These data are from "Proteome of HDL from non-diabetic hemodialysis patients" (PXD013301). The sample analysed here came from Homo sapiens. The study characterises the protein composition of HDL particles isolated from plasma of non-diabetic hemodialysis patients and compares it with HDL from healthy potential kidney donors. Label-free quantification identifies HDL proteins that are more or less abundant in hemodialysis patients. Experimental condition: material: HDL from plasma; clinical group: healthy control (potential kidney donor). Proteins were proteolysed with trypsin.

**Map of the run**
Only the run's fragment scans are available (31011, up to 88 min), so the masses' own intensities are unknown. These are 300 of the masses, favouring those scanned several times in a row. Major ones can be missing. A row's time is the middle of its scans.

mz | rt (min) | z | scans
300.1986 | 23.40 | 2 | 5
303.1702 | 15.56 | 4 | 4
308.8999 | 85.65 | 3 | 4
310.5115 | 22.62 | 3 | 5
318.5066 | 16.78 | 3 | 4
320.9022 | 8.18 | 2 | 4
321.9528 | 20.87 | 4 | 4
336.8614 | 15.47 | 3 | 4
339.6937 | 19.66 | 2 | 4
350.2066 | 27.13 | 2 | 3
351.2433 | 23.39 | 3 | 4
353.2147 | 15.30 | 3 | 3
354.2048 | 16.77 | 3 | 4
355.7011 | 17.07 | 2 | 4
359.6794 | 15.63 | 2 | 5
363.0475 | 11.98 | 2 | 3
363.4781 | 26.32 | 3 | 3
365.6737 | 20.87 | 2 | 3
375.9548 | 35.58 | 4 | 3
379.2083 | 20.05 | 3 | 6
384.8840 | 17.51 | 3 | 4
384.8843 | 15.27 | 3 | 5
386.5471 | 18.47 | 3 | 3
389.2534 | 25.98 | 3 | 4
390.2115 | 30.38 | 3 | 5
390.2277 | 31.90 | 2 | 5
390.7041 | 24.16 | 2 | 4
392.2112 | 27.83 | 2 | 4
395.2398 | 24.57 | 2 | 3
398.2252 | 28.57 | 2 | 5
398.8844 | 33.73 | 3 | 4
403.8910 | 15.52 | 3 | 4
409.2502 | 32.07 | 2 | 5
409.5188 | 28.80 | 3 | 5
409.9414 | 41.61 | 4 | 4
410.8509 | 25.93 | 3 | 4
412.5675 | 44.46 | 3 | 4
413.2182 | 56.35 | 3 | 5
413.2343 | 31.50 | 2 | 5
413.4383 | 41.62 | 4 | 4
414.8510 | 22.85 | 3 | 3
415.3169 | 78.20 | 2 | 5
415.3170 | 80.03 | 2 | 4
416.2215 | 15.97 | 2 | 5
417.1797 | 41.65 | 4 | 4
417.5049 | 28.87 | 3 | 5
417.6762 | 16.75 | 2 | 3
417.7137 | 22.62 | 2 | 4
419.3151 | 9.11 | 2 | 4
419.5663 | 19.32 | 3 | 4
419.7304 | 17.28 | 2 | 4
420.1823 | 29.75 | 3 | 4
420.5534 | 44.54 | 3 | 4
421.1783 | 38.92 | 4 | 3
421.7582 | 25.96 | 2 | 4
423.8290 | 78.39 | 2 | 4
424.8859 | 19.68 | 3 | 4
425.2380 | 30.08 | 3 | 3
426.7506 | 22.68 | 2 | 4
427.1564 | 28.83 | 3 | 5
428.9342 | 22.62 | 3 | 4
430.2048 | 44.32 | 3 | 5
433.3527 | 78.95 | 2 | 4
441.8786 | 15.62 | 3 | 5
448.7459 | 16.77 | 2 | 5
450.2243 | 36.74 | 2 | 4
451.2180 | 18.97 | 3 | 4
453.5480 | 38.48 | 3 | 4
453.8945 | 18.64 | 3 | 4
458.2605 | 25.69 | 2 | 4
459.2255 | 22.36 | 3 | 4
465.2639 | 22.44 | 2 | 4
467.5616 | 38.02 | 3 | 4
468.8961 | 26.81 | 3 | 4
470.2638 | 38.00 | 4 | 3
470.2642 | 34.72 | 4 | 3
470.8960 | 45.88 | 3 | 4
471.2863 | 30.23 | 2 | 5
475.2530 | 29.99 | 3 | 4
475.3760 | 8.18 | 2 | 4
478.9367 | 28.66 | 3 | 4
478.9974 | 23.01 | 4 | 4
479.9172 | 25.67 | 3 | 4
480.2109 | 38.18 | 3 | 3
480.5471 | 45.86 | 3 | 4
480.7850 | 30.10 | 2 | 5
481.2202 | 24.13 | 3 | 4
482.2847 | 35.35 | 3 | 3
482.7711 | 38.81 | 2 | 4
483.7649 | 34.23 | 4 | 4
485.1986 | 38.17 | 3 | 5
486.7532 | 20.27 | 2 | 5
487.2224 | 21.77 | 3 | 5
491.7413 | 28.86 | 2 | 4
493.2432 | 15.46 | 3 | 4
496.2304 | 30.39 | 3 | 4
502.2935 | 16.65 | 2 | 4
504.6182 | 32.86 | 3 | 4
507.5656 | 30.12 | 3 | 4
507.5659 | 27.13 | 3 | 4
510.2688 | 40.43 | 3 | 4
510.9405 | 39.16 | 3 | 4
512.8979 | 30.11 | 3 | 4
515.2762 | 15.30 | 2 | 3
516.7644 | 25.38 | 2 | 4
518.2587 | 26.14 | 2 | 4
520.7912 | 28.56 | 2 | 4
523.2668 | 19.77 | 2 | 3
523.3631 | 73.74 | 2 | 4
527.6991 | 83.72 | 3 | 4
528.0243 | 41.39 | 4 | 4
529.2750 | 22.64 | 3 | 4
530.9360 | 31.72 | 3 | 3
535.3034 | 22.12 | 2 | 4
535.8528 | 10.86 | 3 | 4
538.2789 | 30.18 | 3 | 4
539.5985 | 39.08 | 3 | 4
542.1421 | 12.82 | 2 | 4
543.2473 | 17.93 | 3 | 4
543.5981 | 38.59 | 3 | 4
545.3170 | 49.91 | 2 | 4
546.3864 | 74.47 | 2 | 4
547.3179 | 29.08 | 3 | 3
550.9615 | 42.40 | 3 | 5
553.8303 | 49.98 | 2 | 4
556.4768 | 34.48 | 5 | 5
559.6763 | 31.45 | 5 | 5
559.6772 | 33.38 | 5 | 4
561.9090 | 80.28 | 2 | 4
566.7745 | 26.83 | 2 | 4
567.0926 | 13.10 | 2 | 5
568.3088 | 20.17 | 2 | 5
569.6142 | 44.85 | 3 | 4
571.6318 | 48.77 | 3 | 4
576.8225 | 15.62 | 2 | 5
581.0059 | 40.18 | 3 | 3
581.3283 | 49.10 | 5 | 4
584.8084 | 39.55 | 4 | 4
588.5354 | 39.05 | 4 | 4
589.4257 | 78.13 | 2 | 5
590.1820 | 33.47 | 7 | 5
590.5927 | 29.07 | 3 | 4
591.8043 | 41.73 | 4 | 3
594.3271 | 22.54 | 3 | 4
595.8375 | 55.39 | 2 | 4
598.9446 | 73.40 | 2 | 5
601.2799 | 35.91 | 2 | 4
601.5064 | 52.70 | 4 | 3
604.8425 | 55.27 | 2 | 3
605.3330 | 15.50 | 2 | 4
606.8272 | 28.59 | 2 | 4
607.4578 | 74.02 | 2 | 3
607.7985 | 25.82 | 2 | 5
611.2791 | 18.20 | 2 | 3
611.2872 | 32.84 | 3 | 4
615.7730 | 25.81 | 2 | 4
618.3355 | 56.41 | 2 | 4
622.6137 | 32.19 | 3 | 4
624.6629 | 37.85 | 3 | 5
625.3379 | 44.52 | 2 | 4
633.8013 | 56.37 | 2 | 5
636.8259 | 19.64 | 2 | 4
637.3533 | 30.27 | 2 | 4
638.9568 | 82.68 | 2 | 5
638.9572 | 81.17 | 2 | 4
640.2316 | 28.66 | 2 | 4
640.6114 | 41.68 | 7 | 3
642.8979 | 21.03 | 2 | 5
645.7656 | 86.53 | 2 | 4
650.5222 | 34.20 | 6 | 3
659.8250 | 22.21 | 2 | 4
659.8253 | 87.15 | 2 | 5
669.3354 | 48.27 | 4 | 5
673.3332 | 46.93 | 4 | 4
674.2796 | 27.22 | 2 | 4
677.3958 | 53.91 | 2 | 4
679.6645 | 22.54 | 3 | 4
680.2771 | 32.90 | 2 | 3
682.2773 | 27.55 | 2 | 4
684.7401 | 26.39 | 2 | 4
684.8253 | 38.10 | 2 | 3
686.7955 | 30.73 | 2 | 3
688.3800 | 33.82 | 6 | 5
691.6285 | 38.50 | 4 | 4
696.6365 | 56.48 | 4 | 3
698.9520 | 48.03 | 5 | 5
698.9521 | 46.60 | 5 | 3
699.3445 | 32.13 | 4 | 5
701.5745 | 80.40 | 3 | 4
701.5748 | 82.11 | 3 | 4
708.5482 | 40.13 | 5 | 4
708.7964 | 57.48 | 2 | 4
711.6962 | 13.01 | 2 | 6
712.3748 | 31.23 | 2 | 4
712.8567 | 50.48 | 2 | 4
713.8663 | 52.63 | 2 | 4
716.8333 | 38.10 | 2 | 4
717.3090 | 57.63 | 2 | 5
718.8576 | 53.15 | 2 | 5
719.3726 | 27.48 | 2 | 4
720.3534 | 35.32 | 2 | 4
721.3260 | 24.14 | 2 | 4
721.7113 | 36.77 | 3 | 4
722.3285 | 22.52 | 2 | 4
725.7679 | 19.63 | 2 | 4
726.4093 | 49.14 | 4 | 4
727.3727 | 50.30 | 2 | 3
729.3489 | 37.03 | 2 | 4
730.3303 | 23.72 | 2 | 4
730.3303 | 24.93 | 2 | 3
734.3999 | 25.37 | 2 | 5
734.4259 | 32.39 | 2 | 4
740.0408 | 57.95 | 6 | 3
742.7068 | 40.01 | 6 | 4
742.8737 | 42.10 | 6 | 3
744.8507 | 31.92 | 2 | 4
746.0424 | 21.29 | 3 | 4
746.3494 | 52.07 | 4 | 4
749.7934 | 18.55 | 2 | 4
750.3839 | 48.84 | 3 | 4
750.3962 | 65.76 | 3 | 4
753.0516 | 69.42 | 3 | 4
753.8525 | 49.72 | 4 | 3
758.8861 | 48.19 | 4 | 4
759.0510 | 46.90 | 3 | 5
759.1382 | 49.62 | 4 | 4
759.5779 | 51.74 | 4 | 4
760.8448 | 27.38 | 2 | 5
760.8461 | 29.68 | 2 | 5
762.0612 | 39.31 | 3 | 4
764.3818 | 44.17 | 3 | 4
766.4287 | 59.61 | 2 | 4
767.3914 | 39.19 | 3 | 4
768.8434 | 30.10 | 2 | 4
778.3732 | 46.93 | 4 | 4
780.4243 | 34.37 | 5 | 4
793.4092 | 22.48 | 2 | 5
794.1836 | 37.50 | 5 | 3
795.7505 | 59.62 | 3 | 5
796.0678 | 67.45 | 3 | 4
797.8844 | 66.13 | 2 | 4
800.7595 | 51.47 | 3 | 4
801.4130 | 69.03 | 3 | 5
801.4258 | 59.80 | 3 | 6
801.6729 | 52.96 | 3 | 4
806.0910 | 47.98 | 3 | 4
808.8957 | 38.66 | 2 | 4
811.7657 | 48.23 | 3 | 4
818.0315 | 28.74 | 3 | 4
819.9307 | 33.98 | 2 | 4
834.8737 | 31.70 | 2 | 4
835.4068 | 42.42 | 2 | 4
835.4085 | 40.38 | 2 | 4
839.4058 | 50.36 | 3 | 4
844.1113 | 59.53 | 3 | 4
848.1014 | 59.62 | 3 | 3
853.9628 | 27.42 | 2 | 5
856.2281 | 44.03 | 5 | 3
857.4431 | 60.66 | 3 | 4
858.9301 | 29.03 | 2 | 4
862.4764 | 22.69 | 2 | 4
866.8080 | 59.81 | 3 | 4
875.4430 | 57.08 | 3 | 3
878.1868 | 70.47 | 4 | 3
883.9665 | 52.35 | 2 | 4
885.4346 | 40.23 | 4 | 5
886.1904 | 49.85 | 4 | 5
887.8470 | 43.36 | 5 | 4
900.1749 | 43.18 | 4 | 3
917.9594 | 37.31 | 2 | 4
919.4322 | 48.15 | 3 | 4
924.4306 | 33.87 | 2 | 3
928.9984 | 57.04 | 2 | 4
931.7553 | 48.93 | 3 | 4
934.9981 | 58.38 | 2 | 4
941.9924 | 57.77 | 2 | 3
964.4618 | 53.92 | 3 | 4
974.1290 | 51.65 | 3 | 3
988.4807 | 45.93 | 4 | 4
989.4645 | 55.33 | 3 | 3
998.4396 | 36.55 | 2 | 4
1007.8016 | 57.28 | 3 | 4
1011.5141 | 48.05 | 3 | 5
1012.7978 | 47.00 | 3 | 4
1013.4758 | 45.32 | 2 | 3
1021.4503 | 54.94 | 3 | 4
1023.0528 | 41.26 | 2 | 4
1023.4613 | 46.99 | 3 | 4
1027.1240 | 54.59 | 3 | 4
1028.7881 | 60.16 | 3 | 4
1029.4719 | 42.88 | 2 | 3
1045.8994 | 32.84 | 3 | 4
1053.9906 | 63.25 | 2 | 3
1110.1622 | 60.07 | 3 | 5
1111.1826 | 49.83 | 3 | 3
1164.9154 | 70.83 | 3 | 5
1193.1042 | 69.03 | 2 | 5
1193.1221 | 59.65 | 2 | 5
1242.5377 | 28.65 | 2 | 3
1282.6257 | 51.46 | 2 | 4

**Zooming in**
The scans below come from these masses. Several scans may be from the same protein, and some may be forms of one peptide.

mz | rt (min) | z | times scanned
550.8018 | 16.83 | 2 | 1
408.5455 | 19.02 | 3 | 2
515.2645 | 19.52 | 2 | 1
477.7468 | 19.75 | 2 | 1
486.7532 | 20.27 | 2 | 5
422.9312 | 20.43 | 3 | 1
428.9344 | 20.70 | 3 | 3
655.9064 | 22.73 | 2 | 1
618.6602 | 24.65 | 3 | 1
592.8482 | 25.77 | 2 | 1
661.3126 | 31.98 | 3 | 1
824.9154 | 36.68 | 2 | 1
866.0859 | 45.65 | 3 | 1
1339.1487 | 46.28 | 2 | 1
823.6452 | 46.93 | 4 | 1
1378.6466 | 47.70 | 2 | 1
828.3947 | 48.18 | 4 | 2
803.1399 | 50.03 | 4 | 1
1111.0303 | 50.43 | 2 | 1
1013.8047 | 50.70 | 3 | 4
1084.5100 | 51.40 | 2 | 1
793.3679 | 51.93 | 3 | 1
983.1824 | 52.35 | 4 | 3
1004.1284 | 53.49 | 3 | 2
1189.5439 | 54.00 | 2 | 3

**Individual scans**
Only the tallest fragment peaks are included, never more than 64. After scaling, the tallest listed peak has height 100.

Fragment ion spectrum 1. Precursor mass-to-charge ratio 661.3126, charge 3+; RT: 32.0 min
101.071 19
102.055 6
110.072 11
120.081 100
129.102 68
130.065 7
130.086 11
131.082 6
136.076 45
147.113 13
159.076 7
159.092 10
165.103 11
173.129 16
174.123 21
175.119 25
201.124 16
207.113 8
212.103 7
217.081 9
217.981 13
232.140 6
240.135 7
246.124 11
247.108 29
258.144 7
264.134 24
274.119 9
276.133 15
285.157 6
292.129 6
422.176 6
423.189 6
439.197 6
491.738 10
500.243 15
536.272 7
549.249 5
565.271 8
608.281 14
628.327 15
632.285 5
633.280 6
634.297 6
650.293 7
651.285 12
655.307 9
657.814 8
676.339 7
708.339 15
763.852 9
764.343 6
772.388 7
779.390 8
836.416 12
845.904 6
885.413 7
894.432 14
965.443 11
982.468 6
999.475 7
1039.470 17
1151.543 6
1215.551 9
ID: QYFQTVTDYGKDLM[Oxidation]EK (99%)
Peak annotations: {"y1": 147.11, "y3": 423.19, "y4": 536.27, "y6": 779.39, "y7": 836.42, "y8": 999.48, "y8(2+)": 500.24, "y10": 1215.55, "y10(2+)": 608.28, "y11(2+)": 657.81, "y12(2+)": 708.34, "y14(2+)": 845.90, "b2": 292.13, "b3": 439.20, "y1-H2O": 129.10, "y1-NH3": 130.09, "y2-H2O": 258.14, "y12-CH4SO(2+)": 676.34, "y13-NH3(2+)": 763.85, "b2-H2O": 274.12, "b4-H2O": 549.25, "b5-H2O": 650.29, "b8-H2O": 965.44, "a1": 101.07, "a2": 264.13, "precursor-H2O(3+)": 655.31, "int. TV-CO": 173.13, "int. TV": 201.12, "int. TD": 217.08, "int. FQ": 276.13, "immonium E": 102.06, "immonium F": 120.08, "immonium Y": 136.08}

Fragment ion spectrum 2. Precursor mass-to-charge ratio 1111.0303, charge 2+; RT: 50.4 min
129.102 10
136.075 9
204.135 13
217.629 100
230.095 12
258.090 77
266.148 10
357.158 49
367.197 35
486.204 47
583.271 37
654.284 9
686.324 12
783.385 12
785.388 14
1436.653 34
ID: PC[Carbamidomethyl]VESLVSQYFQTVTDYGK (99%)
Peak annotations: {"y2": 204.14, "y3": 367.20, "y5": 583.27, "y7": 783.39, "y12": 1436.65, "b2": 258.09, "b3": 357.16, "b4": 486.20, "b6": 686.32, "b7": 785.39, "y1-H2O": 129.10, "a2": 230.10, "immonium Y": 136.08}

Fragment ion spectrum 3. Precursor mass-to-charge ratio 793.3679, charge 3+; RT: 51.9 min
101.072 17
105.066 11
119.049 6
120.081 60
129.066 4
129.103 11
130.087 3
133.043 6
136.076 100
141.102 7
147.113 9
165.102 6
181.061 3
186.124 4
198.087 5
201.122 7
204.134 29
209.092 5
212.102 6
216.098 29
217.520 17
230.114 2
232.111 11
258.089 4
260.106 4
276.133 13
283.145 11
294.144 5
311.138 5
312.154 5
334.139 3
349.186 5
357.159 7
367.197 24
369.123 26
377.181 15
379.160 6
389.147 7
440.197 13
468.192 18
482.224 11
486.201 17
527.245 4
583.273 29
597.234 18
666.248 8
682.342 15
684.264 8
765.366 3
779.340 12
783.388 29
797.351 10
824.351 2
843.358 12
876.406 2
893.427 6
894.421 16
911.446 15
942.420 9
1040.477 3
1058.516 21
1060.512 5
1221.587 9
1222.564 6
Compared with scan 2, this peptide measures about 157.04 Da heavier. Recurring here: scan 2's y2, y3, y5 and y7.
ID: EPC[Carbamidomethyl]VESLVS[Formyl]QYFQTVTDYGK (55%); else EPC[Carbamidomethyl]VES[Formyl]LVSQYFQTVTDYGK (15%)
Peak annotations, taking the likeliest candidate: {"y1": 147.11, "y2": 204.13, "y3": 367.20, "y4": 482.22, "y5": 583.27, "y6": 682.34, "y7": 783.39, "y8": 911.45, "y9": 1058.52, "y10": 1221.59, "b4": 486.20, "y1-H2O": 129.10, "y1-NH3": 130.09, "y2-H2O": 186.12, "y3-H2O": 349.19, "y8-NH3": 894.42, "b2-H2O": 209.09, "b3-H2O": 369.12, "b4-H2O": 468.19, "b5-H2O": 597.23, "b6-H2O": 684.26, "b7-H2O": 797.35, "int. SL": 201.12, "int. QT-H2O": 212.10, "int. QT": 230.11, "int. C[Carbamidomethyl]V-CO": 232.11, "int. PC[Carbamidomethyl]": 258.09, "int. C[Carbamidomethyl]V": 260.11, "int. FQ": 276.13, "int. YF-CO": 283.15, "int. YF": 311.14, "int. PC[Carbamidomethyl]V": 357.16, "int. FQT": 377.18, "int. C[Carbamidomethyl]VE": 389.15, "immonium Q": 101.07, "immonium F": 120.08, "immonium C(cam)": 133.04, "immonium Y": 136.08}

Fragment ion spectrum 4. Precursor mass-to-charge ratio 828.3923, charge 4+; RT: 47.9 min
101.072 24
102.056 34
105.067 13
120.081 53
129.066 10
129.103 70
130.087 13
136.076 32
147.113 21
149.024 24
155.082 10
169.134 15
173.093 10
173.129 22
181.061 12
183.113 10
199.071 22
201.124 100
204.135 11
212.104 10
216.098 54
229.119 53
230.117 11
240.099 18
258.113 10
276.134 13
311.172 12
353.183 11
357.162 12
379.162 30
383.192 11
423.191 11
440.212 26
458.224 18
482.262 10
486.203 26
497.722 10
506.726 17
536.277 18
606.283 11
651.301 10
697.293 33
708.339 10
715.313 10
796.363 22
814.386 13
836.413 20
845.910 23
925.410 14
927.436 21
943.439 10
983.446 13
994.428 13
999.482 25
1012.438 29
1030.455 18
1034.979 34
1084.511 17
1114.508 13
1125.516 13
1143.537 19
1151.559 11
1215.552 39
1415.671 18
Against scan 1, this peptide measures about 1328.62 Da heavier. Shared peaks include that scan's y1, y3, y4, y7, y8, y10, y12(2+) and y14(2+).
ID: Q[Deamidated]AKEPC[Carbamidomethyl]VESLVSQYFQTVTDYGKDLM[Oxidation]EK (99%)
Peak annotations: {"y1": 147.11, "y3": 423.19, "y4": 536.28, "y5": 651.30, "y7": 836.41, "y8": 999.48, "y9": 1114.51, "y10": 1215.55, "y12": 1415.67, "y12(2+)": 708.34, "y14(2+)": 845.91, "y15(2+)": 927.44, "y17(2+)": 1034.98, "y18(2+)": 1084.51, "b4": 458.22, "b6": 715.31, "b7": 814.39, "b9": 1030.46, "b10": 1143.54, "y1-H2O": 129.10, "y1-NH3": 130.09, "y10-CH4SO": 1151.56, "b3-H2O": 311.17, "b4-H2O": 440.21, "b6-H2O": 697.29, "b7-H2O": 796.36, "b8-H2O": 925.41, "b9-H2O": 1012.44, "b9-H2O(2+)": 506.73, "b10-H2O": 1125.52, "a1": 102.06, "a2": 173.09, "int. SL-CO": 173.13, "int. SL-H2O": 183.11, "int. SL": 201.12, "int. SQ": 216.10, "int. VE": 229.12, "int. FQ": 276.13, "int. PC[Carbamidomethyl]V": 357.16, "int. SQY": 379.16, "int. EPC[Carbamidomethyl]V": 486.20, "immonium Q": 101.07, "immonium F": 120.08, "immonium Y": 136.08}

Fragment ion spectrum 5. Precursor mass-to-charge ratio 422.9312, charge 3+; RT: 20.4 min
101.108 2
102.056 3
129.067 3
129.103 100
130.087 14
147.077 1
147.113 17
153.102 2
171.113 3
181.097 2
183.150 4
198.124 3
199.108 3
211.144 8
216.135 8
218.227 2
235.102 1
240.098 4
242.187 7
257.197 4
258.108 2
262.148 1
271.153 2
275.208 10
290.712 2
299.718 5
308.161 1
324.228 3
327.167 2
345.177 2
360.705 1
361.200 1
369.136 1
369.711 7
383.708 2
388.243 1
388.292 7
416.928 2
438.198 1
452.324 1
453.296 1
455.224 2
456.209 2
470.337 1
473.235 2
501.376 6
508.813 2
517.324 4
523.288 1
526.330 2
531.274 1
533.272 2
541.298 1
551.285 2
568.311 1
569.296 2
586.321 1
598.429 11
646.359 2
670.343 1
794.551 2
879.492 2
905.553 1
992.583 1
ID: SKEQLT[Dehydrated]PLIKK (90%)
Peak annotations: {"y1": 147.11, "y2": 275.21, "y3": 388.29, "y4": 501.38, "y5": 598.43, "y5(2+)": 299.72, "y7": 794.55, "y9(2+)": 526.33, "b2": 216.14, "b3": 345.18, "b4": 473.24, "b5": 586.32, "b7(2+)": 383.71, "b8": 879.49, "b9": 992.58, "y1-H2O": 129.10, "y1-NH3": 130.09, "y2-H2O": 257.20, "y8-NH3(2+)": 453.30, "y9-H2O(2+)": 517.32, "b2-H2O": 198.12, "b2-NH3": 199.11, "b3-H2O": 327.17, "b4-H2O": 455.22, "b4-NH3": 456.21, "b5-H2O": 568.31, "b5-NH3": 569.30, "precursor-H2O(3+)": 416.93, "int. PLI": 324.23, "int. PLIK": 452.32, "immonium K": 101.11, "immonium E": 102.06}

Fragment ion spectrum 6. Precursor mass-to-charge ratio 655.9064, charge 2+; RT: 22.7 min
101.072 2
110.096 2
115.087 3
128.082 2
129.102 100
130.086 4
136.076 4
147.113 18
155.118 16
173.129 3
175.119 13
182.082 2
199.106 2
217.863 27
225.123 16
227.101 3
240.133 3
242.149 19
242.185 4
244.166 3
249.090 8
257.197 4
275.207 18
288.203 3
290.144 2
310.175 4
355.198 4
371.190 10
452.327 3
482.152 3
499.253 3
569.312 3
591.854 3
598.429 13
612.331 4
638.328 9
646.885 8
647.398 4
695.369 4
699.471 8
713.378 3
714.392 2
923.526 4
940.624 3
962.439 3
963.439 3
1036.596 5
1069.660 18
Relative to scan 5, this peptide measures about 44.03 Da heavier. Shared peaks include scan 5's y1, y2 and y5. Moved by the same mass: that scan's b8 to 923.53, b9 to 1036.60.
ID: [Delta:H(2)C(2)]-SKEQLTPLIKK (75%)
Peak annotations: {"y1": 147.11, "y2": 275.21, "y5": 598.43, "y6": 699.47, "y8": 940.62, "y9": 1069.66, "b2": 242.15, "b3": 371.19, "b4": 499.25, "b5": 612.33, "b6": 713.38, "b8": 923.53, "b9": 1036.60, "y1-H2O": 129.10, "y1-NH3": 130.09, "y2-H2O": 257.20, "b2-NH3": 225.12, "b6-H2O": 695.37, "precursor-NH3(2+)": 647.40, "immonium Q": 101.07}

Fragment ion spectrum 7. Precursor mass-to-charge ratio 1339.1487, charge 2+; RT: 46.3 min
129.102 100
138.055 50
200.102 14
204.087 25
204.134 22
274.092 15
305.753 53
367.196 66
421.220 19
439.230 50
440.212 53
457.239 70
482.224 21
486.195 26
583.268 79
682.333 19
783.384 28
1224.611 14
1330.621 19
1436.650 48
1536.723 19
Relative to scan 2, the neutral mass is about 456.24 Da heavier. Recurring here: that scan's y2, y3, y5, y7 and y12.
ID: QAKEPC[Carbamidomethyl]VESLVSQYFQTVTDYGK (90%)
Peak annotations: {"y2": 204.13, "y3": 367.20, "y4": 482.22, "y5": 583.27, "y6": 682.33, "y7": 783.38, "y12": 1436.65, "b2": 200.10, "b4": 457.24, "y1-H2O": 129.10, "b4-H2O": 439.23, "b4-NH3": 440.21, "precursor-NH3(2+)": 1330.62}

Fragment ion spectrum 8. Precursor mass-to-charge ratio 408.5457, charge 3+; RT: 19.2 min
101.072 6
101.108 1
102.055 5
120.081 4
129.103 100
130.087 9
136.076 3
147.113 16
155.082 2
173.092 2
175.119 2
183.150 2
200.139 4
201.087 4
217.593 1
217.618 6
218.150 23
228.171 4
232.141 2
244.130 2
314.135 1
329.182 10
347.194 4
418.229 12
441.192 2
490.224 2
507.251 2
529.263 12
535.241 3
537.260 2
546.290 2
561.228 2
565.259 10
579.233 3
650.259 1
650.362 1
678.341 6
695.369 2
ID: VKSPELQAEAK with an aluminium ion in place of three protons (+23.958 Da); the site is not settled (90%)
Peak annotations: {"y1": 147.11, "y2": 218.15, "y3": 347.19, "y4": 418.23, "y5": 546.29, "b2": 228.17, "b5": 565.26, "b6": 678.34, "y1-H2O": 129.10, "y1-NH3": 130.09, "y2-H2O": 200.14, "y3-H2O": 329.18, "y5-NH3": 529.26, "y9-NH3(2+)": 490.22, "a5": 537.26, "int. AE-CO": 173.09, "int. AE": 201.09, "immonium Q": 101.07, "immonium K": 101.11, "immonium E": 102.06}

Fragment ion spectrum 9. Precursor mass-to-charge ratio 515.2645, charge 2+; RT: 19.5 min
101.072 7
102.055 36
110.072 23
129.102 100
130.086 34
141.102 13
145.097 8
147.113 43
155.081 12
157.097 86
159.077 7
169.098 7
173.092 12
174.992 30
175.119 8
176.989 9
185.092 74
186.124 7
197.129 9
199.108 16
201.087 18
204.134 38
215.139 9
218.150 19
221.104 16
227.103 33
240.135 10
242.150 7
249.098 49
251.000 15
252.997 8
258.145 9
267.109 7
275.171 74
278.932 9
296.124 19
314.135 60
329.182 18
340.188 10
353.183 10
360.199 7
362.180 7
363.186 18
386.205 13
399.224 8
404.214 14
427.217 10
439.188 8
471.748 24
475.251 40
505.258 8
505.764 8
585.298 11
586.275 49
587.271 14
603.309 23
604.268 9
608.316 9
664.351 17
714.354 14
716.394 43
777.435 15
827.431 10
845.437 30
ID: SPELQAE[Carbamidomethyl]AK (65%)
Peak annotations: {"y1": 147.11, "y2": 218.15, "y3": 404.21, "y4": 475.25, "y5": 603.31, "y6": 716.39, "y7": 845.44, "y8(2+)": 471.75, "b2": 185.09, "b3": 314.14, "b4": 427.22, "y1-H2O": 129.10, "y1-NH3": 130.09, "y3-H2O": 386.21, "y5-H2O": 585.30, "y7-H2O": 827.43, "b3-H2O": 296.12, "a2": 157.10, "a4": 399.22, "int. PE-CO": 199.11, "int. PE": 227.10, "int. LQ": 242.15, "int. PEL": 340.19, "immonium Q": 101.07, "immonium E": 102.06}

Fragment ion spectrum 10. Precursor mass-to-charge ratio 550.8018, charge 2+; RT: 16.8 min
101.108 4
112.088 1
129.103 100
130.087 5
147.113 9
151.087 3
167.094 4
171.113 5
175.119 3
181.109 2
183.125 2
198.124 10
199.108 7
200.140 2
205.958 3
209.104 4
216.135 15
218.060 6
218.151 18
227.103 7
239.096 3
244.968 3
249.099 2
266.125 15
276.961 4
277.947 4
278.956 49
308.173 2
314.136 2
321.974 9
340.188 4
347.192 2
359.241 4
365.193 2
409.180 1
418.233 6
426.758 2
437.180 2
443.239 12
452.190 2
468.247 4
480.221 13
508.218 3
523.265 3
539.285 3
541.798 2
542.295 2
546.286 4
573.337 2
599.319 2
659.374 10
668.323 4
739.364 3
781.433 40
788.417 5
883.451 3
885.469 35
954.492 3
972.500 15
Compared with scan 8, the neutral mass is about 123.03 Da lighter. Shared peaks include scan 8's y1, y2, y3, y4 and y5.
ID: KSPELQAEAK (99%)
Peak annotations: {"y1": 147.11, "y2": 218.15, "y3": 347.19, "y4": 418.23, "y5": 546.29, "y6": 659.37, "y7": 788.42, "y8": 885.47, "y8(2+)": 443.24, "y9": 972.50, "b2": 216.14, "b8": 883.45, "b9": 954.49, "y1-H2O": 129.10, "y1-NH3": 130.09, "y2-H2O": 200.14, "b2-H2O": 198.12, "b2-NH3": 199.11, "a1": 101.11, "precursor-H2O(2+)": 541.80, "precursor-NH3(2+)": 542.30, "int. SPE": 314.14, "int. PEL": 340.19, "int. PELQ": 468.25, "int. PELQA": 539.29, "int. PELQAE": 668.32}

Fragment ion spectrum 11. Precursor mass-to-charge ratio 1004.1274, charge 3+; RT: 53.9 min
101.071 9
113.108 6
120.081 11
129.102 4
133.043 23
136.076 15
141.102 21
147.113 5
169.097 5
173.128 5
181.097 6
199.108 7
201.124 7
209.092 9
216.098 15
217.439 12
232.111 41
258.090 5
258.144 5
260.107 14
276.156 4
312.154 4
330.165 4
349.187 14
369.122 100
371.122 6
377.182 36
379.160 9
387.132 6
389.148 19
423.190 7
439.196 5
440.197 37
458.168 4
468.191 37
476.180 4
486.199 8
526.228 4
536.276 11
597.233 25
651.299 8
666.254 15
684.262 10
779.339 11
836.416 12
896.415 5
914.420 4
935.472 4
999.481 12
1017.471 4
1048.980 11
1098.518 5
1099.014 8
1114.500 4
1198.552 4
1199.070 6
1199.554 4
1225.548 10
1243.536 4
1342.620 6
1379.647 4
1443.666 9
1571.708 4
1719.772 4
Relative to scan 1, the neutral mass is about 1028.44 Da heavier. Recurring here: scan 1's y1, y3, y4, y7 and y8.
ID: EPC[Carbamidomethyl]VESLVSQYFQTVT[Formyl]DYGKDLM[Oxidation]EK (90%)
Peak annotations: {"y1": 147.11, "y2": 276.16, "y3": 423.19, "y4": 536.28, "y5": 651.30, "y7": 836.42, "y8": 999.48, "y9": 1114.50, "y10": 1243.54, "y11": 1342.62, "y12": 1443.67, "y13": 1571.71, "y17(2+)": 1048.98, "y18(2+)": 1098.52, "y20(2+)": 1198.55, "b3": 387.13, "b4": 486.20, "b8": 914.42, "y1-H2O": 129.10, "y2-H2O": 258.14, "y10-H2O": 1225.55, "b2-H2O": 209.09, "b3-H2O": 369.12, "b4-H2O": 468.19, "b5-H2O": 597.23, "b6-H2O": 684.26, "b8-H2O": 896.42, "a2": 199.11, "int. SL-CO": 173.13, "int. SL": 201.12, "int. SQ": 216.10, "int. C[Carbamidomethyl]V-CO": 232.11, "int. PC[Carbamidomethyl]": 258.09, "int. C[Carbamidomethyl]V": 260.11, "int. ESL-H2O": 312.15, "int. ESL": 330.17, "int. YGK": 349.19, "int. FQT": 377.18, "int. SQY": 379.16, "int. C[Carbamidomethyl]VE": 389.15, "int. QYF": 439.20, "int. C[Carbamidomethyl]VES": 476.18, "int. SQYF": 526.23, "immonium Q": 101.07, "immonium F": 120.08, "immonium C(cam)": 133.04, "immonium Y": 136.08, "y18(2+) 13C": 1099.01}

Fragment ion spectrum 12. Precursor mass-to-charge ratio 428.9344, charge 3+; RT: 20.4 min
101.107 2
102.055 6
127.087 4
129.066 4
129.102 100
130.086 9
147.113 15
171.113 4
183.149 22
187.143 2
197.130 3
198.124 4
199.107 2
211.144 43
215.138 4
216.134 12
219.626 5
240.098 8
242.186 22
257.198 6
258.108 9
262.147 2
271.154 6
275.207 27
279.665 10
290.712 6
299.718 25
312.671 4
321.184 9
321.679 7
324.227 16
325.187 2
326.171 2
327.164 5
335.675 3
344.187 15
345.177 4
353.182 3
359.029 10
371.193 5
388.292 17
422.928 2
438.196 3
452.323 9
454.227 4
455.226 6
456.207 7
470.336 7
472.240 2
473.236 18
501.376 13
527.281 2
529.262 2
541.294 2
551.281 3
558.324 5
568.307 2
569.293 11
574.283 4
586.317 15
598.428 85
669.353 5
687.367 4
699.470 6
Against scan 5, this peptide measures about 18.01 Da heavier. The peaks in common include scan 5's b4, b5, y1, y2, y3, y4, y5 and y5(2+).
ID: SKEQLTPLIKK (99%)
Peak annotations: {"y1": 147.11, "y2": 275.21, "y3": 388.29, "y4": 501.38, "y5": 598.43, "y5(2+)": 299.72, "y6": 699.47, "b2": 216.13, "b3": 345.18, "b4": 473.24, "b5": 586.32, "b6": 687.37, "b6(2+)": 344.19, "y1-H2O": 129.10, "y1-NH3": 130.09, "y2-H2O": 257.20, "b2-H2O": 198.12, "b2-NH3": 199.11, "b3-H2O": 327.16, "b4-H2O": 455.23, "b4-NH3": 456.21, "b5-H2O": 568.31, "b5-NH3": 569.29, "b6-H2O": 669.35, "b6-NH3(2+)": 335.68, "a5": 558.32, "precursor-H2O(3+)": 422.93, "int. PL-CO": 183.15, "int. LT-CO": 187.14, "int. LT-H2O": 197.13, "int. PL": 211.14, "int. LT": 215.14, "int. EQ-H2O": 240.10, "int. IK": 242.19, "int. EQ": 258.11, "int. PLI": 324.23, "int. EQL-H2O": 353.18, "int. EQL": 371.19, "int. PLIK": 452.32, "int. EQLT": 472.24, "immonium K": 101.11, "immonium E": 102.06}

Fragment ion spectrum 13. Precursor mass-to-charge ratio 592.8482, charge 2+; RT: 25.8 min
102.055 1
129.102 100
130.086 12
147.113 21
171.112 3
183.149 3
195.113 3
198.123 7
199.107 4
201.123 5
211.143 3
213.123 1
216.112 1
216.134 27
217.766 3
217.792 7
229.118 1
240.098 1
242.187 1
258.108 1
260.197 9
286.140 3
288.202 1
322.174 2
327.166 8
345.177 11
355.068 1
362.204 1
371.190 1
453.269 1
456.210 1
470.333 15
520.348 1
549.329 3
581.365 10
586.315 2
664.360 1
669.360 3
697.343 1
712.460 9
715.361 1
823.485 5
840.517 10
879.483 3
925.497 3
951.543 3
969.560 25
Against scan 12, this peptide measures about 100.10 Da lighter. Shared peaks include scan 12's b2, b3, b5 and y1.
ID: SKEQLT[Formyl]PLIK (90%)
Peak annotations: {"y1": 147.11, "y2": 260.20, "y4": 470.33, "y6": 712.46, "y7": 840.52, "y8": 969.56, "y9(2+)": 549.33, "b2": 216.13, "b3": 345.18, "b5": 586.32, "b6": 715.36, "b8": 925.50, "y1-H2O": 129.10, "y1-NH3": 130.09, "y2-H2O": 242.19, "y5-H2O": 581.37, "y7-NH3": 823.49, "y8-H2O": 951.54, "b2-H2O": 198.12, "b2-NH3": 199.11, "b3-H2O": 327.17, "b4-NH3": 456.21, "int. PL-CO": 183.15, "int. PL": 211.14, "int. EQ-H2O": 240.10, "int. EQ": 258.11, "int. EQL": 371.19, "int. LT[Formyl]PL": 453.27, "immonium E": 102.06}

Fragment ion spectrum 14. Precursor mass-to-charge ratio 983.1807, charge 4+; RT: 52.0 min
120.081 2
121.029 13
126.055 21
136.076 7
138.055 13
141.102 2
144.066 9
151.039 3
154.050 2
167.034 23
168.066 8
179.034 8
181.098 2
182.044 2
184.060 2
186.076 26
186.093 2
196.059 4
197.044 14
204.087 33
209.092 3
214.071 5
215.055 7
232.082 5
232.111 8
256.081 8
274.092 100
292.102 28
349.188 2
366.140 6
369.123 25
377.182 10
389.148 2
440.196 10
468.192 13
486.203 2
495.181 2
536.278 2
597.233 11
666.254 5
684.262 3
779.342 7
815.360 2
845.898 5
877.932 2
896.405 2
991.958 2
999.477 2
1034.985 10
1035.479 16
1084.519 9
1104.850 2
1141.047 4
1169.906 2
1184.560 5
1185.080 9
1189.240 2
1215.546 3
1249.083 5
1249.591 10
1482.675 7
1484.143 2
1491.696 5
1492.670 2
ID: unassigned

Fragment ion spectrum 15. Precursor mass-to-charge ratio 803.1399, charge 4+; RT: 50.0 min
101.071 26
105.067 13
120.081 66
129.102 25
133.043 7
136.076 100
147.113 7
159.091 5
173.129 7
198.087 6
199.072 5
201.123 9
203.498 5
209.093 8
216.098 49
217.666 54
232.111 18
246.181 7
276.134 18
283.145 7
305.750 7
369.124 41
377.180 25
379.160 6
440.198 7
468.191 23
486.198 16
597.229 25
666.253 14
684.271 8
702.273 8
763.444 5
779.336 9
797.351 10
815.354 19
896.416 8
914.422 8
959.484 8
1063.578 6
Against scan 11, the neutral mass is about 199.17 Da heavier. Shared peaks include that scan's b4, b8 and y1.
ID: EPC[Carbamidomethyl]VESLVSQYFQTVTDYGKDLM[Oxidation]EKVK (90%)
Peak annotations: {"y1": 147.11, "y2": 246.18, "y6": 763.44, "y9": 1063.58, "y16(2+)": 959.48, "b4": 486.20, "b6": 702.27, "b7": 815.35, "b8": 914.42, "y1-H2O": 129.10, "b2-H2O": 209.09, "b3-H2O": 369.12, "b4-H2O": 468.19, "b5-H2O": 597.23, "b6-H2O": 684.27, "b7-H2O": 797.35, "b8-H2O": 896.42, "int. SL-CO": 173.13, "int. SQ-H2O": 198.09, "int. SL": 201.12, "int. SQ": 216.10, "int. FQ": 276.13, "int. FQT": 377.18, "int. SQY": 379.16, "immonium Q": 101.07, "immonium F": 120.08, "immonium C(cam)": 133.04, "immonium Y": 136.08}

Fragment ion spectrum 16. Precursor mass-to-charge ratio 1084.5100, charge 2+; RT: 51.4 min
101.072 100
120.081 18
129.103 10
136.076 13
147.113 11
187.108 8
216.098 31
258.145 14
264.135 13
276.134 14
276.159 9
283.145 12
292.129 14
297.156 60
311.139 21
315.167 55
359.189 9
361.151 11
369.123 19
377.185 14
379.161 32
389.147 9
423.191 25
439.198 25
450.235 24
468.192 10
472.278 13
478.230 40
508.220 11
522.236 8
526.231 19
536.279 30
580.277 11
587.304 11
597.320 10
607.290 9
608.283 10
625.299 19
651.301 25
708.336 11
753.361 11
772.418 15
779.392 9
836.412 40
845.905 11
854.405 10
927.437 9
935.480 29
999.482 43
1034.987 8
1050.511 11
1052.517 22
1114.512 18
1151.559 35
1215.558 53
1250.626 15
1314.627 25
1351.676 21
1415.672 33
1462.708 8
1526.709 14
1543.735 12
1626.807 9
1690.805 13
Relative to scan 1, this peptide measures about 186.09 Da heavier. Shared peaks include scan 1's y4, y6, y7, y8, y10, y10(2+), y12(2+) and y14(2+). Moved by the same mass: scan 1's b2 to 478.23 (b4 here), b3 to 625.30 (b5 here).
ID: VSQYFQTVTDYGKDLM[Oxidation]EK (99%)
Peak annotations: {"y1": 147.11, "y2": 276.16, "y3": 423.19, "y4": 536.28, "y5": 651.30, "y6": 779.39, "y7": 836.41, "y8": 999.48, "y9": 1114.51, "y10": 1215.56, "y10(2+)": 608.28, "y11": 1314.63, "y12": 1415.67, "y12(2+)": 708.34, "y13": 1543.74, "y14": 1690.81, "y14(2+)": 845.91, "y15(2+)": 927.44, "y17(2+)": 1034.99, "b2": 187.11, "b3": 315.17, "b4": 478.23, "b5": 625.30, "b6": 753.36, "b7": 854.41, "y1-H2O": 129.10, "y2-H2O": 258.15, "y4-CH4SO": 472.28, "y5-CH4SO": 587.30, "y7-CH4SO": 772.42, "y8-CH4SO": 935.48, "y9-CH4SO": 1050.51, "y10-CH4SO": 1151.56, "y11-CH4SO": 1250.63, "y12-CH4SO": 1351.68, "y13-NH3": 1526.71, "y14-CH4SO": 1626.81, "b3-H2O": 297.16, "b5-H2O": 607.29, "a4": 450.24, "precursor-CH4SO(2+)": 1052.52, "int. SQ": 216.10, "int. QY-CO": 264.14, "int. FQ": 276.13, "int. YF-CO": 283.15, "int. QY": 292.13, "int. YF": 311.14, "int. SQY-H2O": 361.15, "int. FQT": 377.19, "int. SQY": 379.16, "int. QYF": 439.20, "int. SQYF": 526.23, "immonium Q": 101.07, "immonium F": 120.08, "immonium Y": 136.08}

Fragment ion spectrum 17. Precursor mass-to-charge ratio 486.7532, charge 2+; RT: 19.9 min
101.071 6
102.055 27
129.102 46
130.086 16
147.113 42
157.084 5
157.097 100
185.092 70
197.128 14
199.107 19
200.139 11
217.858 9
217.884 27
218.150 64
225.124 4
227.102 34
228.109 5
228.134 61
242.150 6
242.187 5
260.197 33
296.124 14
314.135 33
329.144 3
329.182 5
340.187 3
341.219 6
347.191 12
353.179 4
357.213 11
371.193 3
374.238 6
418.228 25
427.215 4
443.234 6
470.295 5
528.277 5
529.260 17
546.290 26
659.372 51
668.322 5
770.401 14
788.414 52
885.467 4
Compared with scan 10, this peptide measures about 128.10 Da lighter. Shared peaks include that scan's y2, y3, y4, y5, y6, y7, y8 and y8(2+).
ID: SPELQAEAK (99%)
Peak annotations: {"y1": 147.11, "y2": 218.15, "y3": 347.19, "y4": 418.23, "y5": 546.29, "y6": 659.37, "y7": 788.41, "y8": 885.47, "y8(2+)": 443.23, "b2": 185.09, "b3": 314.14, "b4": 427.22, "y1-H2O": 129.10, "y1-NH3": 130.09, "y2-H2O": 200.14, "y3-H2O": 329.18, "y5-H2O": 528.28, "y5-NH3": 529.26, "y7-H2O": 770.40, "b3-H2O": 296.12, "a2": 157.10, "int. PE-CO": 199.11, "int. PE": 227.10, "int. LQ": 242.15, "int. QAE": 329.14, "int. PEL": 340.19, "int. ELQ-H2O": 353.18, "int. ELQ": 371.19, "int. PELQAE": 668.32, "immonium Q": 101.07, "immonium E": 102.06}

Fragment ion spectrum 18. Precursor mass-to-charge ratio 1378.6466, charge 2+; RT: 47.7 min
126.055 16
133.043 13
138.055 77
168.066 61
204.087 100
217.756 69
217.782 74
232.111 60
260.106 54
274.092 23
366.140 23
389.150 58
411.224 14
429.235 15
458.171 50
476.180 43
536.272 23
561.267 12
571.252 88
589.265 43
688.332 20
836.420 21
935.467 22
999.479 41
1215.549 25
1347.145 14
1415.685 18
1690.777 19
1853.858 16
Against scan 16, the neutral mass is about 588.27 Da heavier. Shared peaks include scan 16's y4, y7, y8, y10, y12 and y14.
ID: C[Carbamidomethyl]VESLVSQYFQTVTDYGKDLM[Oxidation]EK (99%)
Peak annotations: {"y4": 536.27, "y7": 836.42, "y8": 999.48, "y10": 1215.55, "y12": 1415.69, "y14": 1690.78, "y15": 1853.86, "b2": 260.11, "b3": 389.15, "b4": 476.18, "b5": 589.27, "b6": 688.33, "b4-H2O": 458.17, "b5-H2O": 571.25, "a1": 133.04, "a2": 232.11, "a5": 561.27, "int. VESL": 429.24}

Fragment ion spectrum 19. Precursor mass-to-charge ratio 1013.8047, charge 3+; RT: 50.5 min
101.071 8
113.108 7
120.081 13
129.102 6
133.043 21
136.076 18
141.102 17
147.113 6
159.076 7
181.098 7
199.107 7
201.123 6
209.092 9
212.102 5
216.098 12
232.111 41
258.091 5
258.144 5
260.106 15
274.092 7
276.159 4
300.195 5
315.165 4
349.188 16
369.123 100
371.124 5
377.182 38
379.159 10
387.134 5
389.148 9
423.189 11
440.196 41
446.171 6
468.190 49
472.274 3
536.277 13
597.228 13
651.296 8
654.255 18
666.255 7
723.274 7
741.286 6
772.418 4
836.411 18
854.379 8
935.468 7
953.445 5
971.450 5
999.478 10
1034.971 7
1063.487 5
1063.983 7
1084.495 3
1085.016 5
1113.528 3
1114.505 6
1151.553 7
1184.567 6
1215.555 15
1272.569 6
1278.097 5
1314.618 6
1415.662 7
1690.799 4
Compared with scan 11, the neutral mass is about 29.03 Da heavier. Shared peaks include that scan's y1, y2, y3, y4, y5, y7, y8 and y9.
ID: EPC[Carbamidomethyl]VE[Carbamidomethyl]SLVSQYFQTVTDYGKDLM[Oxidation]EK (75%)
Peak annotations: {"y1": 147.11, "y2": 276.16, "y3": 423.19, "y3(2+)": 212.10, "y4": 536.28, "y5": 651.30, "y7": 836.41, "y8": 999.48, "y9": 1114.51, "y10": 1215.56, "y11": 1314.62, "y12": 1415.66, "y14": 1690.80, "y17(2+)": 1034.97, "y18(2+)": 1084.50, "y20(2+)": 1184.57, "b3": 387.13, "b8": 971.45, "y1-H2O": 129.10, "y2-H2O": 258.14, "y4-CH4SO": 472.27, "y7-CH4SO": 772.42, "y10-CH4SO": 1151.55, "b2-H2O": 209.09, "b3-H2O": 369.12, "b4-H2O": 468.19, "b5-H2O": 654.26, "b6-H2O": 741.29, "b7-H2O": 854.38, "b8-H2O": 953.45, "a2": 199.11, "int. SL": 201.12, "int. SQ": 216.10, "int. C[Carbamidomethyl]V-CO": 232.11, "int. PC[Carbamidomethyl]": 258.09, "int. C[Carbamidomethyl]V": 260.11, "int. VSQ": 315.17, "int. YGK": 349.19, "int. FQT": 377.18, "int. SQY": 379.16, "int. C[Carbamidomethyl]VE[Carbamidomethyl]": 446.17, "immonium Q": 101.07, "immonium F": 120.08, "immonium C(cam)": 133.04, "immonium Y": 136.08}

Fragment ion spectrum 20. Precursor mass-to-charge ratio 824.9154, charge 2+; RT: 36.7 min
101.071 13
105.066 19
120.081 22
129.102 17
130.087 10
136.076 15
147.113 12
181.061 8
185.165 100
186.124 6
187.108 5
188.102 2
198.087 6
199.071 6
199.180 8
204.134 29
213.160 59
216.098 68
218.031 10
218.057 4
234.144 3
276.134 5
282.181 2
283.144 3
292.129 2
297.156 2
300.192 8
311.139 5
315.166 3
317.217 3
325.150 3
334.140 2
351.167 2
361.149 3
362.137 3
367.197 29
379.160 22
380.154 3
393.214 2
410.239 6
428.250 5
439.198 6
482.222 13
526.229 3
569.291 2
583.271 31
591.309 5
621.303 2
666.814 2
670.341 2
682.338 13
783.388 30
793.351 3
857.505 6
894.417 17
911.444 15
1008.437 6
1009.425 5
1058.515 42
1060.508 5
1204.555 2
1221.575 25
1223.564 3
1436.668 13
Relative to scan 2, this peptide measures about 572.23 Da lighter. Recurring here: that scan's y2, y3, y5, y7 and y12. Moved by the same mass: that scan's b7 to 213.16 (b2 here).
ID: LVSQYFQTVTDYGK (99%)
Peak annotations: {"y1": 147.11, "y2": 204.13, "y3": 367.20, "y4": 482.22, "y5": 583.27, "y6": 682.34, "y7": 783.39, "y8": 911.44, "y9": 1058.52, "y10": 1221.58, "y12": 1436.67, "b2": 213.16, "b3": 300.19, "b4": 428.25, "b5": 591.31, "y1-H2O": 129.10, "y1-NH3": 130.09, "y2-H2O": 186.12, "y2-NH3": 187.11, "y8-NH3": 894.42, "y10-NH3": 1204.56, "y11-NH3(2+)": 666.81, "b3-H2O": 282.18, "b4-H2O": 410.24, "a2": 185.17, "int. SQ-CO": 188.10, "int. SQ-H2O": 198.09, "int. SQ": 216.10, "int. FQ": 276.13, "int. YF-CO": 283.14, "int. QY": 292.13, "int. VSQ-H2O": 297.16, "int. YF": 311.14, "int. VSQ": 315.17, "int. SQY-H2O": 361.15, "int. SQY": 379.16, "int. QYF": 439.20, "int. SQYF": 526.23, "immonium Q": 101.07, "immonium F": 120.08, "immonium Y": 136.08}

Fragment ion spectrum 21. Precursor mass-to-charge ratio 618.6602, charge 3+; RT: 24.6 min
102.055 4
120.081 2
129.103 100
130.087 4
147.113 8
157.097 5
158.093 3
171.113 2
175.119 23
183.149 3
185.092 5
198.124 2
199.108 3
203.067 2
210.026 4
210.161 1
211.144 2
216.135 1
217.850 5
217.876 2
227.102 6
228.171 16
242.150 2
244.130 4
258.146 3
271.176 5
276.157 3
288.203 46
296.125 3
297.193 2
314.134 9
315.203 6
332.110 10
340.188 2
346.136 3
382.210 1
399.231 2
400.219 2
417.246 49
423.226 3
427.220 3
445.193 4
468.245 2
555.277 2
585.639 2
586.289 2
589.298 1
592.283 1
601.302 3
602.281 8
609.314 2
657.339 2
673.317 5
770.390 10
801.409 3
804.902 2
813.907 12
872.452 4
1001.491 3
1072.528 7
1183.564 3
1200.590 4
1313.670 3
ID: VKSPELQAEAKSYFEK (99%)
Peak annotations: {"y1": 147.11, "y2": 276.16, "y3": 423.23, "y4": 586.29, "y5": 673.32, "y6": 801.41, "y7": 872.45, "y8": 1001.49, "y9": 1072.53, "y10": 1200.59, "y11": 1313.67, "y11(2+)": 657.34, "y13(2+)": 770.39, "y14(2+)": 813.91, "y15(3+)": 585.64, "b2": 228.17, "b3": 315.20, "y1-H2O": 129.10, "y1-NH3": 130.09, "y2-H2O": 258.15, "y10-NH3": 1183.56, "y10-NH3(2+)": 592.28, "y14-H2O(2+)": 804.90, "b2-H2O": 210.16, "b2-NH3": 211.14, "b3-H2O": 297.19, "int. SPE-H2O": 296.13, "int. SPE": 314.13, "int. PEL": 340.19, "int. AEAK": 400.22, "int. SPEL": 427.22, "int. PELQ": 468.25, "immonium E": 102.06, "immonium F": 120.08}

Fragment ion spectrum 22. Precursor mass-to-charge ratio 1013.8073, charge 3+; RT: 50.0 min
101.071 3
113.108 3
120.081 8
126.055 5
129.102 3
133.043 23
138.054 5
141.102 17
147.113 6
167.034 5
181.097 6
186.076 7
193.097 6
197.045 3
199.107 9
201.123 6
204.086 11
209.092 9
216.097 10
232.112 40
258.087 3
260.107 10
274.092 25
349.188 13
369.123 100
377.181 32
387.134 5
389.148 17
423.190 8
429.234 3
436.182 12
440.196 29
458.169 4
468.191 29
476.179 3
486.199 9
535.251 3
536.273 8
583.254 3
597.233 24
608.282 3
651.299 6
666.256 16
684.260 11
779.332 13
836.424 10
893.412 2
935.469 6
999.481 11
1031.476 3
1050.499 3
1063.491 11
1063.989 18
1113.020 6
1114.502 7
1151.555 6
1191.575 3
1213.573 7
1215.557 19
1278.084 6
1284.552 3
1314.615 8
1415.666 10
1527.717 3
ID: no reliable match

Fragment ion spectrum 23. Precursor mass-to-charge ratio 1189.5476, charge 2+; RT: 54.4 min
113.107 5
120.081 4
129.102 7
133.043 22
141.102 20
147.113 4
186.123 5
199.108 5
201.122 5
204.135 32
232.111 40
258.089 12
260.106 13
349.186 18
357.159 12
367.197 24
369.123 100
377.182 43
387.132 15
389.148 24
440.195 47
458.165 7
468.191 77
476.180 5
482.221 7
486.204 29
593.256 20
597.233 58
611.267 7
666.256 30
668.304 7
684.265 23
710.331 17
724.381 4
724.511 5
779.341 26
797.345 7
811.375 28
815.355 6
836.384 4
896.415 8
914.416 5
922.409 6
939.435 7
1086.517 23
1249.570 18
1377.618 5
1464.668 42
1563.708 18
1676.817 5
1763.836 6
Compared with scan 7, the neutral mass is about 299.20 Da lighter. Shared peaks include scan 7's y2, y3 and y4.
ID: EPC[Carbamidomethyl]VESLVSQYFQTVT[Formyl]DYGK (90%)
Peak annotations: {"y1": 147.11, "y2": 204.14, "y3": 367.20, "y4": 482.22, "y5": 611.27, "y6": 710.33, "y7": 811.38, "y8": 939.44, "y9": 1086.52, "y10": 1249.57, "y11": 1377.62, "y12": 1464.67, "y13": 1563.71, "y14": 1676.82, "y15": 1763.84, "b3": 387.13, "b4": 486.20, "b7": 815.36, "b8": 914.42, "y1-H2O": 129.10, "y2-H2O": 186.12, "y3-H2O": 349.19, "y5-H2O": 593.26, "y8-NH3": 922.41, "b3-H2O": 369.12, "b4-H2O": 468.19, "b5-H2O": 597.23, "b6-H2O": 684.27, "b7-H2O": 797.35, "b8-H2O": 896.42, "a2": 199.11, "int. SL": 201.12, "int. C[Carbamidomethyl]V-CO": 232.11, "int. PC[Carbamidomethyl]": 258.09, "int. C[Carbamidomethyl]V": 260.11, "int. PC[Carbamidomethyl]V": 357.16, "int. FQT": 377.18, "int. C[Carbamidomethyl]VE": 389.15, "int. C[Carbamidomethyl]VES": 476.18, "immonium F": 120.08, "immonium C(cam)": 133.04}

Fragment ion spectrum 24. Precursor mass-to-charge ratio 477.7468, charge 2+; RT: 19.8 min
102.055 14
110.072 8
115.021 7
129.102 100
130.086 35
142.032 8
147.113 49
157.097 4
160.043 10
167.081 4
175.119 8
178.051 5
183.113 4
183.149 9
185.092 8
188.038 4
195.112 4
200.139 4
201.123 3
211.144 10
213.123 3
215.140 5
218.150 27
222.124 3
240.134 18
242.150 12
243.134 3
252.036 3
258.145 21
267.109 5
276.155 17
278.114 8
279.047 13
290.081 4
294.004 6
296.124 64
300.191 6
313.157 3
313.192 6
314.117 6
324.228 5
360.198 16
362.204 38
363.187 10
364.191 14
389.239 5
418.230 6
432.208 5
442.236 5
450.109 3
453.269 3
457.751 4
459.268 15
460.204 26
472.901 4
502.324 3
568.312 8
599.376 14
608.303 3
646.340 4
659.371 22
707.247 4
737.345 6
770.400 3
Against scan 17, the neutral mass is about 18.01 Da lighter. The peaks in common include that scan's b2, y1, y2, y4 and y6. Shifted by that mass: scan 17's b3 to 296.12, y7 to 770.40.
ID: SPE[Dehydrated]LQAEAK (65%); else S[Dehydrated]PELQAEAK (20%)
Peak annotations, taking the likeliest candidate: {"y1": 147.11, "y2": 218.15, "y4": 418.23, "y6": 659.37, "y7": 770.40, "b2": 185.09, "b3": 296.12, "b6": 608.30, "b7": 737.35, "y1-H2O": 129.10, "y1-NH3": 130.09, "y2-H2O": 200.14, "y2-NH3": 201.12, "b2-H2O": 167.08, "b3-H2O": 278.11, "a2": 157.10, "immonium E": 102.06}

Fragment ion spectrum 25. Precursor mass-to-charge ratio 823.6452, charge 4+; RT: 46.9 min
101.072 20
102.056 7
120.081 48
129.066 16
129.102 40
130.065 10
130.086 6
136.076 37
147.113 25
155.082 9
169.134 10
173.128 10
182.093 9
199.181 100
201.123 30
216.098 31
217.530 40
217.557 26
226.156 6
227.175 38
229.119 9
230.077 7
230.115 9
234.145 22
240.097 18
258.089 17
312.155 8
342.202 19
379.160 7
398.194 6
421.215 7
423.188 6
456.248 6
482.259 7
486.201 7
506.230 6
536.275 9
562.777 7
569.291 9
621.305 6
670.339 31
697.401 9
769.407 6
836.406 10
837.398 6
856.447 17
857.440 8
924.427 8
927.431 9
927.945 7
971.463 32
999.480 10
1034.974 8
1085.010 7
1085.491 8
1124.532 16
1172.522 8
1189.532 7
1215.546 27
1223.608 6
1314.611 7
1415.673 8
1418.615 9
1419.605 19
Relative to scan 4, the neutral mass is about 18.99 Da lighter. Shared peaks include that scan's y1, y3, y7, y8, y10, y12, y15(2+) and y17(2+). Shifted by that mass: scan 4's b10 to 1124.53.
ID: QAKE[Dehydrated]PC[Carbamidomethyl]VESLVSQYFQTVTDYGKDLM[Oxidation]EK (75%); else QAKEPC[Carbamidomethyl]VE[Dehydrated]SLVSQYFQTVTDYGKDLM[Oxidation]EK (5%)
Peak annotations, taking the likeliest candidate: {"y1": 147.11, "y3": 423.19, "y7": 836.41, "y8": 999.48, "y10": 1215.55, "y11": 1314.61, "y12": 1415.67, "y15(2+)": 927.43, "y17(2+)": 1034.97, "b5": 536.28, "b7(2+)": 398.19, "b8": 924.43, "b9(2+)": 506.23, "b10": 1124.53, "b10(2+)": 562.78, "b11": 1223.61, "y1-H2O": 129.10, "y1-NH3": 130.09, "y14-NH3(2+)": 837.40, "b2-H2O": 182.09, "b4-H2O": 421.22, "a1": 101.07, "int. SQY": 379.16, "int. PC[Carbamidomethyl]VE": 486.20, "immonium E": 102.06, "immonium F": 120.08, "immonium Y": 136.08}

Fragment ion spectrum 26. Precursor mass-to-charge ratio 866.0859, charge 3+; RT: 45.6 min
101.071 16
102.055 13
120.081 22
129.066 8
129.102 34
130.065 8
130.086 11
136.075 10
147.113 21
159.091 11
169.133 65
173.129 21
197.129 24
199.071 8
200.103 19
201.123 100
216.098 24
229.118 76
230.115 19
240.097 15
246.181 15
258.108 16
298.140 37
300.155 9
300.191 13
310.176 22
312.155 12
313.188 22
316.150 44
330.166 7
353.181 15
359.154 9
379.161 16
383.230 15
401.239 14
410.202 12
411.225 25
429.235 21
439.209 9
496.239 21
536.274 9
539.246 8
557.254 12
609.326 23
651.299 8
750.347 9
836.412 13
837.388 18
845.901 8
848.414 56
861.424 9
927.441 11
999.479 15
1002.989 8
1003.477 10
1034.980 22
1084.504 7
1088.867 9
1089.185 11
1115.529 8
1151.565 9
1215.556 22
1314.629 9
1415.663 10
Relative to scan 18, the neutral mass is about 160.04 Da lighter. The peaks in common include scan 18's y4, y7, y8, y10 and y12.
ID: VESLVSQYFQTVTDYGKDLM[Oxidation]EK (99%)
Peak annotations: {"y1": 147.11, "y4": 536.27, "y5": 651.30, "y7": 836.41, "y8": 999.48, "y10": 1215.56, "y11": 1314.63, "y12": 1415.66, "y14(2+)": 845.90, "y15(2+)": 927.44, "y17(2+)": 1034.98, "y18(2+)": 1084.50, "b2": 229.12, "b3": 316.15, "b4": 429.24, "y1-H2O": 129.10, "y1-NH3": 130.09, "y7-NH3(2+)": 410.20, "y14-NH3(2+)": 837.39, "b3-H2O": 298.14, "b4-H2O": 411.23, "a2": 201.12, "a4": 401.24, "int. SQ": 216.10, "int. QT": 230.12, "int. SLV": 300.19, "int. ESL-H2O": 312.16, "int. ESL": 330.17, "int. SQY": 379.16, "immonium Q": 101.07, "immonium E": 102.06, "immonium F": 120.08, "immonium Y": 136.08}

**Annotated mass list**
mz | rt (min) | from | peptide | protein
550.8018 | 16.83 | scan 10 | KSPELQAEAK | APOA2
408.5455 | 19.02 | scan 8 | VKSPELQAEAK, carrying an aluminium ion in place of three protons (+23.958 Da) at an undetermined site | APOA2
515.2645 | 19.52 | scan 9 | SPELQAE[Carbamidomethyl]AK (uncertain) | APOA2, if the peptide is right
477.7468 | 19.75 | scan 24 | SPE[Dehydrated]LQAEAK (site uncertain) | APOA2
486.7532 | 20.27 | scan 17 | SPELQAEAK | APOA2
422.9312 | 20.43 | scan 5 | SKEQLT[Dehydrated]PLIKK | APOA2
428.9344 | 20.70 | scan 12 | SKEQLTPLIKK | APOA2
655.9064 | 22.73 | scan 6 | [Delta:H(2)C(2)]-SKEQLTPLIKK (uncertain) | APOA2, if the peptide is right
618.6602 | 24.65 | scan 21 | VKSPELQAEAKSYFEK | APOA2
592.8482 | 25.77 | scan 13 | SKEQLT[Formyl]PLIK | APOA2
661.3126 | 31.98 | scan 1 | QYFQTVTDYGKDLM[Oxidation]EK | APOA2
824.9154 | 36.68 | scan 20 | LVSQYFQTVTDYGK | APOA2
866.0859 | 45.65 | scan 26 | VESLVSQYFQTVTDYGKDLM[Oxidation]EK | APOA2
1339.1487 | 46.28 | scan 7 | QAKEPC[Carbamidomethyl]VESLVSQYFQTVTDYGK | APOA2
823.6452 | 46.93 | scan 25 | QAKE[Dehydrated]PC[Carbamidomethyl]VESLVSQYFQTVTDYGKDLM[Oxidation]EK (uncertain) | APOA2, if the peptide is right
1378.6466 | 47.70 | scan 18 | C[Carbamidomethyl]VESLVSQYFQTVTDYGKDLM[Oxidation]EK | APOA2
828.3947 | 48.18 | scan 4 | Q[Deamidated]AKEPC[Carbamidomethyl]VESLVSQYFQTVTDYGKDLM[Oxidation]EK | APOA2
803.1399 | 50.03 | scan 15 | EPC[Carbamidomethyl]VESLVSQYFQTVTDYGKDLM[Oxidation]EKVK | APOA2
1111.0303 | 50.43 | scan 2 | PC[Carbamidomethyl]VESLVSQYFQTVTDYGK | APOA2
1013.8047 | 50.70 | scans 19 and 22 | EPC[Carbamidomethyl]VE[Carbamidomethyl]SLVSQYFQTVTDYGKDLM[Oxidation]EK (uncertain) | APOA2, if the peptide is right
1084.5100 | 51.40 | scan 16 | VSQYFQTVTDYGKDLM[Oxidation]EK | APOA2
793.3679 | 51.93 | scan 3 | EPC[Carbamidomethyl]VESLVS[Formyl]QYFQTVTDYGK (uncertain) | APOA2, if the peptide is right
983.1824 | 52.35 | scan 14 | unassigned | -
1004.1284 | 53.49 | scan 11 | EPC[Carbamidomethyl]VESLVSQYFQTVT[Formyl]DYGKDLM[Oxidation]EK | APOA2
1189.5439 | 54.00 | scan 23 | EPC[Carbamidomethyl]VESLVSQYFQTVT[Formyl]DYGK | APOA2

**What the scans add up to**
- Scans 1, 2, 4, 5, 7, 8, 10, 11, 12, 13, 15, 16, 17, 18, 20, 21, 23, 24 and 26: 17 peptides of Apolipoprotein A-II (APOA2, P02652). These scans cover residues 24-78 of its 100 residues. Scans 3, 6, 9, 19 and 25 may belong here too.